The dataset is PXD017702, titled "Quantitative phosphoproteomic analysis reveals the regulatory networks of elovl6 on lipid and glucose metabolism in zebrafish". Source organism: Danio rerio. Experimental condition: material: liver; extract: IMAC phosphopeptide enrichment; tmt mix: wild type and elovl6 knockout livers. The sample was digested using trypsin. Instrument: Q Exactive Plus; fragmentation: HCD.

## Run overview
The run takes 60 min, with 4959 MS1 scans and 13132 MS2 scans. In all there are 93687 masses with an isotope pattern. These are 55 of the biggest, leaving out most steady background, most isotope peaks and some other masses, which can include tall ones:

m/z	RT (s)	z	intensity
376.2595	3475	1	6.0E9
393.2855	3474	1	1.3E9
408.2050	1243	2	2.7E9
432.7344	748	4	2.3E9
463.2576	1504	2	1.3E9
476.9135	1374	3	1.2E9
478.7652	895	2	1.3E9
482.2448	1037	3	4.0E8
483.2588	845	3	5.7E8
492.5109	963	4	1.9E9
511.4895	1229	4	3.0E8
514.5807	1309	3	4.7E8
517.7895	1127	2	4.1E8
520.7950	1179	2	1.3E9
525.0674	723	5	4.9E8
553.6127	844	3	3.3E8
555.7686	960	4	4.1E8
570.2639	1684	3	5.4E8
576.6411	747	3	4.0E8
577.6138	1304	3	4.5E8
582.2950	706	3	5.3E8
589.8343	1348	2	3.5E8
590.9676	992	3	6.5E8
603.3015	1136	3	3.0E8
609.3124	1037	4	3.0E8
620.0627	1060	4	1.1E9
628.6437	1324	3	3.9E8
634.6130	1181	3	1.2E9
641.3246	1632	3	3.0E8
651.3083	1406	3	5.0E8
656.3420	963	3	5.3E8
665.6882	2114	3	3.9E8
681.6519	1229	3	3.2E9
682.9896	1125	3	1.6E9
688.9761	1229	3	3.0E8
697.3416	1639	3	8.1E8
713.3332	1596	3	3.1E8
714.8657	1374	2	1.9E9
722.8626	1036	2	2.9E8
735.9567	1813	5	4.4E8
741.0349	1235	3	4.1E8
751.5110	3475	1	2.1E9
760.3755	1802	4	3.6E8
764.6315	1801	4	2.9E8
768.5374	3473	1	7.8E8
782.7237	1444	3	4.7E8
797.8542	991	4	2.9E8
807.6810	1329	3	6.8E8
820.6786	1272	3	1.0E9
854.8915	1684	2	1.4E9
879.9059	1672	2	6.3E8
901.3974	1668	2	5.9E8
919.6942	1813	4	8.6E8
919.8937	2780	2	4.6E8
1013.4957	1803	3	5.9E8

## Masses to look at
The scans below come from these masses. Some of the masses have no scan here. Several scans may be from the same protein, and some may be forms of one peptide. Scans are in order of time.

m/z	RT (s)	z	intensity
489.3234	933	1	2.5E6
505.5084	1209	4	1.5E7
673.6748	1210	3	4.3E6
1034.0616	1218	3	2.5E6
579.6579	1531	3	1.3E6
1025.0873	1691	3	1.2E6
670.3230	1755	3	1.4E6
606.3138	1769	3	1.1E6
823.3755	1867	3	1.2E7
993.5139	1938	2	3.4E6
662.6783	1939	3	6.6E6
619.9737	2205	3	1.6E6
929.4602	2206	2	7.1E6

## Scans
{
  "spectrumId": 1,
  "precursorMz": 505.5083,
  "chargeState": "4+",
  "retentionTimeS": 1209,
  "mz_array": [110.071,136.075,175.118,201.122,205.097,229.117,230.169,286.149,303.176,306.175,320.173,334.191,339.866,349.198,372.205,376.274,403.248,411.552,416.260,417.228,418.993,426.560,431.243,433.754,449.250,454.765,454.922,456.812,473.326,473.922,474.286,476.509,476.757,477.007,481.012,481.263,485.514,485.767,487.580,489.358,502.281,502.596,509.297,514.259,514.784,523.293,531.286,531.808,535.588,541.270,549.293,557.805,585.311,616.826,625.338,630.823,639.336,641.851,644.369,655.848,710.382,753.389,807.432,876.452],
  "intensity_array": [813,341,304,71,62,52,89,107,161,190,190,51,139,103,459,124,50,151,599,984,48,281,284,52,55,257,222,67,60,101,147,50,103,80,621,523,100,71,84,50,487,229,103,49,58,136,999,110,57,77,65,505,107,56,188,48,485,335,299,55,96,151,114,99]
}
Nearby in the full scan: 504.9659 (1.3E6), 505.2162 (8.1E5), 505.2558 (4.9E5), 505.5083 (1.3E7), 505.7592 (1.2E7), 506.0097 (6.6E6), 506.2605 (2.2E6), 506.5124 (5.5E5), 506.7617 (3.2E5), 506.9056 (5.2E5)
Best match: [+229.1629]-SNAHIRHS[+79.9663]YIDLQR (prob. 99%)
Interpreted peaks:
y(1) 175.118
y(2) 303.176
y(3) 416.260
y(4) 531.286
y(5) 644.369
y(6) 807.432
b(2) 431.243
b(3) 502.281
b(4) 639.336
b(4)++ 320.173
b(6)++ 454.765
b(7)++ 523.293
b(7)+++ 349.198
y(2)-NH3 286.149
y(4)-NH3 514.259
y(7)-H3PO4 876.452
y(9)-H3PO4++ 585.311
y(10)-H3PO4++ 641.851
y(11)-H3PO4++ 710.382
b(7)-NH3++ 514.784
b(8)-H3PO4++ 557.805
b(11)-H3PO4++ 753.389
a(2) 403.248
a(3) 474.286
p-H3PO4++++ 481.012
internal-ID-CO 201.122
internal-ID 229.117
H immonium 110.071
Y immonium 136.075
whole tag 230.169
p-H3PO4++++ 13C 481.263

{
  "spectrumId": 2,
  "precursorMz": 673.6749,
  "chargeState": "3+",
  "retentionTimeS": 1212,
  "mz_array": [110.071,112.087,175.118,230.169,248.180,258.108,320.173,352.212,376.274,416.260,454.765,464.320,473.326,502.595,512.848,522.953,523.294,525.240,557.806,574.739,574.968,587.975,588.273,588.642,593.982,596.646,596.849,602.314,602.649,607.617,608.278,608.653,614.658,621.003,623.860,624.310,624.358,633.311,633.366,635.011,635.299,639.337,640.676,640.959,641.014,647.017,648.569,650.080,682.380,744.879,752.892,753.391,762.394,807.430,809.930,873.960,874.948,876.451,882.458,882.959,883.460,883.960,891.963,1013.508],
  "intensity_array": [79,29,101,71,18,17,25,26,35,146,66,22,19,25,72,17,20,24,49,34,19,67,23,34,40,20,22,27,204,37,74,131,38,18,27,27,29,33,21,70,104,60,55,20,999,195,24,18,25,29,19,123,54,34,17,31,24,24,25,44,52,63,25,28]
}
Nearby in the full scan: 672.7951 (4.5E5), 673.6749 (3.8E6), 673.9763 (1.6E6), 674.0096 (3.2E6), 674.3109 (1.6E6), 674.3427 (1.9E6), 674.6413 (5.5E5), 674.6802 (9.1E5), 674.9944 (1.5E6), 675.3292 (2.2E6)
Same neutral mass as scan 1, at another charge and at about the same time. The peaks in common include scan 1's b(4), b(4)++, b(6)++, b(7)++, y(1), y(3) and y(6).
Best match: [+229.1629]-SNAHIRHS[+79.9663]YIDLQR (prob. 99%)
Interpreted peaks:
y(1) 175.118
y(3) 416.260
y(6) 807.430
b(4) 639.337
b(4)++ 320.173
b(6)++ 454.765
b(7)++ 523.294
y(7)-H3PO4 876.451
y(8)-H3PO4 1013.508
b(8)-H3PO4++ 557.806
b(11)-H3PO4++ 753.391
b(12)-H3PO4++ 809.930
b(13)-H3PO4++ 873.960
p-H3PO4+++ 641.014
H immonium 110.071
R-NH3 immonium 112.087
whole tag 230.169

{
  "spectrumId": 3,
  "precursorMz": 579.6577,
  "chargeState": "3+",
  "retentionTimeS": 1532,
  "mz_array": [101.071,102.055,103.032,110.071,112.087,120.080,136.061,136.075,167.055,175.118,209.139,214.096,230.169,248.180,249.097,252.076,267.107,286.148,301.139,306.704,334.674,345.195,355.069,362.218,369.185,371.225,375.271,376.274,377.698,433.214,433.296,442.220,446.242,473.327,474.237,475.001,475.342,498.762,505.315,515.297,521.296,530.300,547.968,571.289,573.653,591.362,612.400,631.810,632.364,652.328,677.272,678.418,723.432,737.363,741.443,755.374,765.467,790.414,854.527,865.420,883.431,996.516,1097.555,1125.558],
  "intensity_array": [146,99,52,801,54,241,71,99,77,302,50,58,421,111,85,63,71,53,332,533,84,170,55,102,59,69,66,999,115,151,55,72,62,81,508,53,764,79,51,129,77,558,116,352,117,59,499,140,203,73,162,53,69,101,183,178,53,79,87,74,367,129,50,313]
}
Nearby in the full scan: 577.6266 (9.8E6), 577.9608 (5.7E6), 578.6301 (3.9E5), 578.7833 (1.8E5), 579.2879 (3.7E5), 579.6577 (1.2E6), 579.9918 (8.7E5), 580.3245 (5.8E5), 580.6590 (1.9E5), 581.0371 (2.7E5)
Best match: [+229.1629]-DEPPSQLEHVK[+229.1629] (prob. 99%)
Interpreted peaks:
y(1) 376.274
y(2) 475.342
y(3) 612.400
y(3)++ 306.704
y(4) 741.443
y(4)++ 371.225
y(5) 854.527
y(9)++ 632.364
b(1) 345.195
b(2) 474.237
b(3) 571.289
b(5) 755.374
b(6) 883.431
b(7) 996.516
b(8) 1125.558
b(9)++ 631.810
y(4)-H2O 723.432
y(4)-H2O++ 362.218
b(5)-H2O 737.363
b(6)-H2O 865.420
a(2) 446.242
p-H2O+++ 573.653
internal-EH-H2O 249.097
internal-EH 267.107
internal-PPSQLE 652.328
Q immonium 101.071
E immonium 102.055
H immonium 110.071
whole tag 230.169

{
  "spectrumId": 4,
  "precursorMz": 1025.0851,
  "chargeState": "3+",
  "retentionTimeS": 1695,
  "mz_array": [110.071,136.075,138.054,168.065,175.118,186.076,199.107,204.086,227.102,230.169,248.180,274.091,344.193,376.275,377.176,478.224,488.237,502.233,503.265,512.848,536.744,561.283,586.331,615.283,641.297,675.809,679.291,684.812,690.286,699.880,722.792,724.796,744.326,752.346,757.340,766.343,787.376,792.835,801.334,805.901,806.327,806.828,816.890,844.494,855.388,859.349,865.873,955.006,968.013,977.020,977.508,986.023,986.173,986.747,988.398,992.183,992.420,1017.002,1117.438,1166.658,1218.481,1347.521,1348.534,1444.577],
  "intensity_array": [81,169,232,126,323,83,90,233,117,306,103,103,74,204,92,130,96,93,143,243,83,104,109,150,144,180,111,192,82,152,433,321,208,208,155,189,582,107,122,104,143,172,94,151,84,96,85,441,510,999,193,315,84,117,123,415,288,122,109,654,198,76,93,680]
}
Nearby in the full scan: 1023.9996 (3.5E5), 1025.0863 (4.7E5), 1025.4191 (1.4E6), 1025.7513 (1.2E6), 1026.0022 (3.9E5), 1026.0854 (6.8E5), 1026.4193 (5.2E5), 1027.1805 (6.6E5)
Best match: [+229.1629]-RMS[+79.9663]TAFSEC[+57.0215]SYPETEEDEHTSDR (prob. 75%); else [+229.1629]-RMST[+79.9663]AFSEC[+57.0215]SYPETEEDEHTSDR (prob. 25%)
Localization is not certain.
Interpreted peaks (first sequence):
y(1) 175.118
y(3) 377.176
y(4) 478.224
y(5) 615.283
y(6) 744.326
y(7) 859.349
y(8) 988.398
y(9) 1117.438
y(10) 1218.481
y(11) 1347.521
y(12) 1444.577
y(12)++ 722.792
b(6)++ 502.233
b(9)++ 690.286
b(3)-H3PO4 586.331
b(4)-H3PO4++ 344.193
b(7)-H2O++ 536.744
b(8)-H3PO4++ 561.283
b(9)-H3PO4++ 641.297
b(10)-H3PO4++ 684.812
b(10)-H2O++ 724.796
b(11)-H3PO4++ 766.343
b(11)-H2O++ 806.327
p-H3PO4+++ 992.420
H immonium 110.071
Y immonium 136.075
whole tag 230.169
b(11)-H2O++ 13C 806.828
y(11) 13C 1348.534

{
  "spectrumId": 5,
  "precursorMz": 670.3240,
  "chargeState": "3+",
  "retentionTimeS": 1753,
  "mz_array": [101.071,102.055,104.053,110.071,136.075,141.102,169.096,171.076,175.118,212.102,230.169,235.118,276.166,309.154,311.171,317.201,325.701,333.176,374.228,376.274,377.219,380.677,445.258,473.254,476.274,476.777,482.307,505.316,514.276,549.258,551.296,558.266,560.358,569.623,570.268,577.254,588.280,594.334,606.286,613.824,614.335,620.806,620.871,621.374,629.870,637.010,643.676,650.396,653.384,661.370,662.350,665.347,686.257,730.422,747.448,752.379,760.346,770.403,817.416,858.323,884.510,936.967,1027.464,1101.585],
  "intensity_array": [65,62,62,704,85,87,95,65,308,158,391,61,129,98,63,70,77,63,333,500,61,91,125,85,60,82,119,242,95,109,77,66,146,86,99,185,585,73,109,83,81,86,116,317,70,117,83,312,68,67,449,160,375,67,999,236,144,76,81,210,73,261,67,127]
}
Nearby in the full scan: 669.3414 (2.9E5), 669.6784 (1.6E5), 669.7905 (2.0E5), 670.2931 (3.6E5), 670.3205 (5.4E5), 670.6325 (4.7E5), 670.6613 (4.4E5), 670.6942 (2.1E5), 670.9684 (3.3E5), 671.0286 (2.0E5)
Best match: [+229.1629]-SS[+79.9663]SDPPNMHPPAPPLR (prob. 50%); else [+229.1629]-SSS[+79.9663]DPPNMHPPAPPLR (prob. 45%)
Localization is not certain.
Interpreted peaks (first sequence):
y(1) 175.118
y(4) 482.307
y(6) 650.396
y(6)++ 325.701
y(7) 747.448
y(7)++ 374.228
y(8) 884.510
y(11)++ 613.824
y(12)++ 662.350
b(1) 317.201
b(4) 686.257
y(7)-NH3 730.422
b(3)-H3PO4 473.254
b(4)-H3PO4 588.280
b(8)-H3PO4 1027.464
internal-PA-CO 141.102
internal-PA 169.096
internal-PN 212.102
internal-HP 235.118
internal-PPN 309.154
internal-PPNMH 577.254
M immonium 104.053
H immonium 110.071
whole tag 230.169

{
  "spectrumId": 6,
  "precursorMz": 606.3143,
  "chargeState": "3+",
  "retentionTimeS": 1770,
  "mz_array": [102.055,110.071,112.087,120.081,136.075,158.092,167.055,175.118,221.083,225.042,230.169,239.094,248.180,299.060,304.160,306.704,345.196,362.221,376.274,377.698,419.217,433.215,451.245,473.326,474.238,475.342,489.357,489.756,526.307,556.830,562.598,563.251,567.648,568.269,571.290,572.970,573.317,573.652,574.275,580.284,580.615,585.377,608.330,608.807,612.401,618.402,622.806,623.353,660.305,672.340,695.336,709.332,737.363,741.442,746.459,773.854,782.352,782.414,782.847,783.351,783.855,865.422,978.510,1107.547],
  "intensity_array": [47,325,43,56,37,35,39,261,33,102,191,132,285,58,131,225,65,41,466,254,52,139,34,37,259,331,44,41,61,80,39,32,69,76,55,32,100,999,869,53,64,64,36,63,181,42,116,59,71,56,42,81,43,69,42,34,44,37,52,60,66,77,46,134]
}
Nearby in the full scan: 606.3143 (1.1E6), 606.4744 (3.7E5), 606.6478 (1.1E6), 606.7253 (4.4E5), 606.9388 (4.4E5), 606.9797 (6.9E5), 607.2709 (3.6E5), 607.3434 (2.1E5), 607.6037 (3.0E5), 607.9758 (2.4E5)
Relative to scan 3, this peptide measures about 79.97 Da heavier. Recurring here: scan 3's b(1), b(2), b(3), y(1), y(2), y(3), y(3)++ and y(4). Moved by the same mass, divided by the ion's charge: that scan's y(9)++ to 672.340.
Best match: [+229.1629]-DEPPS[+79.9663]QLEHVK[+229.1629] (prob. 99%)
Interpreted peaks:
y(1) 376.274
y(2) 475.342
y(3) 612.401
y(3)++ 306.704
y(4) 741.442
y(9)++ 672.340
b(1) 345.196
b(2) 474.238
b(3) 571.290
y(4)-H2O++ 362.221
y(7)-H3PO4++ 526.307
y(9)-H3PO4++ 623.353
b(5)-H3PO4 737.363
b(6)-H3PO4 865.422
b(7)-H3PO4 978.510
b(8)-H3PO4 1107.547
b(9)-H3PO4++ 622.806
p-H3PO4+++ 573.652
E immonium 102.055
H immonium 110.071
whole tag 230.169

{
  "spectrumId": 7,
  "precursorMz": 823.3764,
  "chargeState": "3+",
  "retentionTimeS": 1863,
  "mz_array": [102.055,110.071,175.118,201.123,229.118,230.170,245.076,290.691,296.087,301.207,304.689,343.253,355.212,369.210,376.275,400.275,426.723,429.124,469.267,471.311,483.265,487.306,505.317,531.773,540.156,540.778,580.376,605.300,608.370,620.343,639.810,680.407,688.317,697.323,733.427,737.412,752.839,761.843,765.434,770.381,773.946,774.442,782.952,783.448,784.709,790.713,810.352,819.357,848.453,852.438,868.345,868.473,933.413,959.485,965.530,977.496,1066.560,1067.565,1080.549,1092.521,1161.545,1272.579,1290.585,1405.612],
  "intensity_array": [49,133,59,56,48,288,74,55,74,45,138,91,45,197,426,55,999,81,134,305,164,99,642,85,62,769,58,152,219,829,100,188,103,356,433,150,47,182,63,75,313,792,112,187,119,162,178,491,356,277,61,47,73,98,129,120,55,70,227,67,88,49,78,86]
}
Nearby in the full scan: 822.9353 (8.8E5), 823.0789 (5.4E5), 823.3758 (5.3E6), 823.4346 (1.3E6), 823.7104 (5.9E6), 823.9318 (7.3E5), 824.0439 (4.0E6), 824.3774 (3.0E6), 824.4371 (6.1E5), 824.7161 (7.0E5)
Best match: [+229.1629]-LQHEDLDES[+79.9663]DEDLDEK[+229.1629] (prob. 99%)
Interpreted peaks:
y(1) 376.275
y(2) 505.317
y(3) 620.343
y(4) 733.427
y(5) 848.453
y(6) 977.496
y(7) 1092.521
b(1) 343.253
b(2) 471.311
b(3) 608.370
b(3)++ 304.689
b(4) 737.412
b(4)++ 369.210
b(5) 852.438
b(5)++ 426.723
b(6) 965.530
b(6)++ 483.265
b(7) 1080.549
b(7)++ 540.778
b(8)++ 605.300
b(12)++ 868.345
y(2)-H2O 487.306
y(6)-H2O 959.485
y(8)-H3PO4 1161.545
y(9)-H3PO4 1290.585
y(10)-H3PO4 1405.612
b(7)-H2O++ 531.773
b(9)-H3PO4++ 639.810
b(10)-H3PO4++ 697.323
b(11)-H3PO4++ 761.843
b(12)-H3PO4++ 819.357
b(14)-H3PO4++ 933.413
a(3) 580.376
p-H3PO4+++ 790.713
internal-DL-CO 201.123
internal-DL 229.118
internal-ED 245.076
E immonium 102.055
H immonium 110.071
whole tag 230.170

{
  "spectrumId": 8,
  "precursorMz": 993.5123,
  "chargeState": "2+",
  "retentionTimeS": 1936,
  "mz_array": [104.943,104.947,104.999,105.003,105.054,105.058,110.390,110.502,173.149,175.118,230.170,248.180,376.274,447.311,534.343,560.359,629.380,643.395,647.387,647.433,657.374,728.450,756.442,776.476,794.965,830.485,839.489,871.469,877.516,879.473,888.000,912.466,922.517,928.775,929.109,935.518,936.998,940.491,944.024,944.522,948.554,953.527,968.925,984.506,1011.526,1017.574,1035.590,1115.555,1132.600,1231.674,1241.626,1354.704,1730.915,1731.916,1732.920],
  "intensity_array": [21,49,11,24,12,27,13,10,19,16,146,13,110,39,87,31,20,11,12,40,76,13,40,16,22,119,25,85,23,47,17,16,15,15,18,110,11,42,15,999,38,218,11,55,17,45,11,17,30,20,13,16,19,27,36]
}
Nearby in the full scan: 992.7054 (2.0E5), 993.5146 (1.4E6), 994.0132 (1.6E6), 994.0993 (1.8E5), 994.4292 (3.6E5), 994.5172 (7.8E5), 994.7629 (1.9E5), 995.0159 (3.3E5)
Best match: [+42.0106]-ADAK[+229.1629]VDS[+79.9663]ATEISAK[+229.1629] (prob. 99%)
Interpreted peaks:
y(1) 376.274
y(2) 447.311
y(3) 534.343
y(4) 647.433
y(5) 776.476
y(6) 877.516
y(7) 948.554
y(8) 1115.555
y(12)++ 879.473
b(4) 657.374
b(5) 756.442
b(6) 871.469
y(8)-H3PO4 1017.574
y(9)-H3PO4 1132.600
y(10)-H3PO4 1231.674
y(11)-H3PO4++ 794.965
y(12)-H3PO4++ 830.485
y(13)-H3PO4++ 888.000
b(7)-H3PO4 940.491
b(8)-H3PO4 1011.526
b(10)-H3PO4 1241.626
b(11)-H3PO4 1354.704
a(4) 629.380
a(5) 728.450
p-H3PO4++ 944.522
p-H2O++ 984.506
internal-DAK[+229.1629]V 643.395
whole tag 230.170

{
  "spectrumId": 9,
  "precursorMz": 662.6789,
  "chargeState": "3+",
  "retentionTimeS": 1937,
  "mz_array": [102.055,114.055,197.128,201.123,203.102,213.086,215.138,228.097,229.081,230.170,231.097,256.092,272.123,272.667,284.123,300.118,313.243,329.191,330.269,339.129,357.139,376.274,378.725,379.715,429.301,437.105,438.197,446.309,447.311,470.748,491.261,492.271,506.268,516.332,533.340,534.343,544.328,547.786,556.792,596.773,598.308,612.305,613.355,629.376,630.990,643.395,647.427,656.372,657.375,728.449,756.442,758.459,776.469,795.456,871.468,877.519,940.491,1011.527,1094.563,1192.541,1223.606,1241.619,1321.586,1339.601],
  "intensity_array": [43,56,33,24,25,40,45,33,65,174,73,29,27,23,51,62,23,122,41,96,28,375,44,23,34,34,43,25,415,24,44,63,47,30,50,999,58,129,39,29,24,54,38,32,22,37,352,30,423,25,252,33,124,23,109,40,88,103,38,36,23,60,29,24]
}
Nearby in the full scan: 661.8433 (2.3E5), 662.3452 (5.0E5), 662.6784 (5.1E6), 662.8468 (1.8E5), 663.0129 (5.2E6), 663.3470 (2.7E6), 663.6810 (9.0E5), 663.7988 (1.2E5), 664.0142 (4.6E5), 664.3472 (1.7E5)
Same neutral mass as scan 8, in a different charge state and at about the same time. Shared peaks include that scan's b(5), b(6), y(1), y(2), y(3), y(4), y(5) and y(6).
Best match: [+42.0106]-ADAK[+229.1629]VDS[+79.9663]ATEISAK[+229.1629] (prob. 99%)
Interpreted peaks:
y(1) 376.274
y(2) 447.311
y(3) 534.343
y(4) 647.427
y(5) 776.469
y(6) 877.519
b(1) 114.055
b(2) 229.081
b(3) 300.118
b(4) 657.375
b(4)++ 329.191
b(5) 756.442
b(5)++ 378.725
b(6) 871.468
b(10) 1339.601
y(2)-H2O 429.301
y(3)-H2O 516.332
y(5)-H2O 758.459
b(7)-H3PO4 940.491
b(7)-H3PO4++ 470.748
b(8)-H3PO4 1011.527
b(8)-H3PO4++ 506.268
b(9)-H2O 1192.541
b(9)-H3PO4++ 556.792
b(9)-H2O++ 596.773
b(10)-H3PO4 1241.619
b(10)-H2O 1321.586
a(3) 272.123
a(4) 629.376
a(5) 728.449
internal-IS 201.123
internal-TE-CO 203.102
internal-TE-H2O 213.086
internal-TE 231.097
internal-DAK[+229.1629] 544.328
internal-DAK[+229.1629]V 643.395
E immonium 102.055
whole tag 230.170

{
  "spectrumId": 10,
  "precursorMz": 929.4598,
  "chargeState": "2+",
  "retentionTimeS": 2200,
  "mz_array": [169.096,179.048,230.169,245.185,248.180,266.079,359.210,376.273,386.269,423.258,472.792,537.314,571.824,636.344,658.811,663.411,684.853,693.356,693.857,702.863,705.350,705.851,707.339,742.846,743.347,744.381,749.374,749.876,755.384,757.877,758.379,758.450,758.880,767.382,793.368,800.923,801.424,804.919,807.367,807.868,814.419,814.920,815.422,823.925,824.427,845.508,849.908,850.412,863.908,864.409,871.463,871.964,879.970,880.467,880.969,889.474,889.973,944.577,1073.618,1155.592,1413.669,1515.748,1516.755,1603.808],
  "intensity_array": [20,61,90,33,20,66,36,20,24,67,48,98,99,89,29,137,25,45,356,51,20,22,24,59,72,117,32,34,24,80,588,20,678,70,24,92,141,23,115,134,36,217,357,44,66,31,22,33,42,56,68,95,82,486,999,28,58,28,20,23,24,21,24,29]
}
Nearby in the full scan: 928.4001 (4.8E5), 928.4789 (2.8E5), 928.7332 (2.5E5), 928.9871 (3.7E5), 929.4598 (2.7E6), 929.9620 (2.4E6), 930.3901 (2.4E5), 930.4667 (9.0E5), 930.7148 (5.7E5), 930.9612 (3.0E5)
Best match: [+229.1629]-EK[+229.1629]EVES[+79.9663]EDEIL (prob. 99%)
Interpreted peaks:
y(2) 245.185
b(1) 359.210
b(3) 845.508
b(4) 944.577
b(5) 1073.618
b(5)++ 537.314
b(8)++ 742.846
b(9)++ 807.367
b(10)++ 863.908
b(6)-H3PO4++ 571.824
b(7)-H3PO4++ 636.344
b(8)-H3PO4++ 693.857
b(9)-H3PO4 1515.748
b(9)-H3PO4++ 758.379
b(10)-H3PO4++ 814.920
p-H3PO4++ 880.467
whole tag 230.169
b(8)++ 13C 743.347
b(9)-H3PO4++ 13C 758.880
b(9)++ 13C 807.868
b(10)-H3PO4++ 13C 815.422
b(10)++ 13C 864.409
p-H3PO4++ 13C 880.969
b(9)-H3PO4 13C 1516.755

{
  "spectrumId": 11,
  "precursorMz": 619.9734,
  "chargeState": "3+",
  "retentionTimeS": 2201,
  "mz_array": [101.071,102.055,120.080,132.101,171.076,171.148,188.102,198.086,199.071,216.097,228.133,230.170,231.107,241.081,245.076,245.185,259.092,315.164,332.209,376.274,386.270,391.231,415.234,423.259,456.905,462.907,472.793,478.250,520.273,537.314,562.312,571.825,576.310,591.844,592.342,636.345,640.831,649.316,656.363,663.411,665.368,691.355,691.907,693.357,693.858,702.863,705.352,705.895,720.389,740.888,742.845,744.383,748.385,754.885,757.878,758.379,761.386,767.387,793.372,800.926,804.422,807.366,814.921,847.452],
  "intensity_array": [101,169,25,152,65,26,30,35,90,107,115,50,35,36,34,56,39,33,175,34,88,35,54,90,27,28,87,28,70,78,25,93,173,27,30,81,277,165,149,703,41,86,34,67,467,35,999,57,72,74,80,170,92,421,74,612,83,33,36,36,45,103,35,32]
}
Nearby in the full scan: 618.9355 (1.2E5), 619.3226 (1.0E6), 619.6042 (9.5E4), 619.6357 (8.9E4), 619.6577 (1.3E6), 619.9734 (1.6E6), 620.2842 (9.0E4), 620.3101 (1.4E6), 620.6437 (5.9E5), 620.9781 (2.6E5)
Same neutral mass as scan 10, at another charge and at about the same time. Recurring here: scan 10's b(5)++, b(8)++, b(9)++ and y(2).
Best match: [+229.1629]-EK[+229.1629]EVES[+79.9663]EDEIL (prob. 99%)
Interpreted peaks:
y(1) 132.101
y(2) 245.185
b(3)++ 423.259
b(4)++ 472.793
b(5)++ 537.314
b(8)++ 742.845
b(9)++ 807.366
b(6)-H3PO4++ 571.825
b(7)-H3PO4++ 636.345
b(8)-H3PO4++ 693.858
b(9)-H3PO4++ 758.379
b(10)-H3PO4++ 814.921
E immonium 102.055
whole tag 230.170

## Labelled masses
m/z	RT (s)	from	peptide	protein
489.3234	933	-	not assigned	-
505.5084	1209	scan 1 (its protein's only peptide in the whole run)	[+229.1629]-SNAHIRHS[+79.9663]YIDLQR	fam171a1 (rests on one peptide)
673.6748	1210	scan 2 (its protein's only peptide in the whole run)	[+229.1629]-SNAHIRHS[+79.9663]YIDLQR	fam171a1 (rests on one peptide)
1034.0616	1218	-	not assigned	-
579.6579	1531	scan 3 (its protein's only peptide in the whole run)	[+229.1629]-DEPPSQLEHVK[+229.1629]	apoa1b (rests on one peptide)
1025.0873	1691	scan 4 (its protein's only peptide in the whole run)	[+229.1629]-RMS[+79.9663]TAFSEC[+57.0215]SYPETEEDEHTSDR (site uncertain)	dennd2b (rests on one peptide)
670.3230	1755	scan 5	[+229.1629]-SS[+79.9663]SDPPNMHPPAPPLR (site uncertain)	asap2a
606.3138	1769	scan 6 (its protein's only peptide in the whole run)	[+229.1629]-DEPPS[+79.9663]QLEHVK[+229.1629]	apoa1b (rests on one peptide)
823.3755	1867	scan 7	[+229.1629]-LQHEDLDES[+79.9663]DEDLDEK[+229.1629]	asap2a
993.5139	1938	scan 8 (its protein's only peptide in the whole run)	[+42.0106]-ADAK[+229.1629]VDS[+79.9663]ATEISAK[+229.1629]	ptmab (rests on one peptide)
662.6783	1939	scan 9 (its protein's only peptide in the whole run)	[+42.0106]-ADAK[+229.1629]VDS[+79.9663]ATEISAK[+229.1629]	ptmab (rests on one peptide)
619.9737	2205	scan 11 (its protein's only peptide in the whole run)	[+229.1629]-EK[+229.1629]EVES[+79.9663]EDEIL	tmem45a (rests on one peptide)
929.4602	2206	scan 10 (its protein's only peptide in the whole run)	[+229.1629]-EK[+229.1629]EVES[+79.9663]EDEIL	tmem45a (rests on one peptide)

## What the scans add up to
- Scans 5 and 7: 2 peptides of Arf-GAP with SH3 domain, ANK repeat and PH domain-containing protein 2a isoform X2 (asap2a, A0AC58HNJ6). These scans cover residues 702-717 and 822-837 of its 991 residues.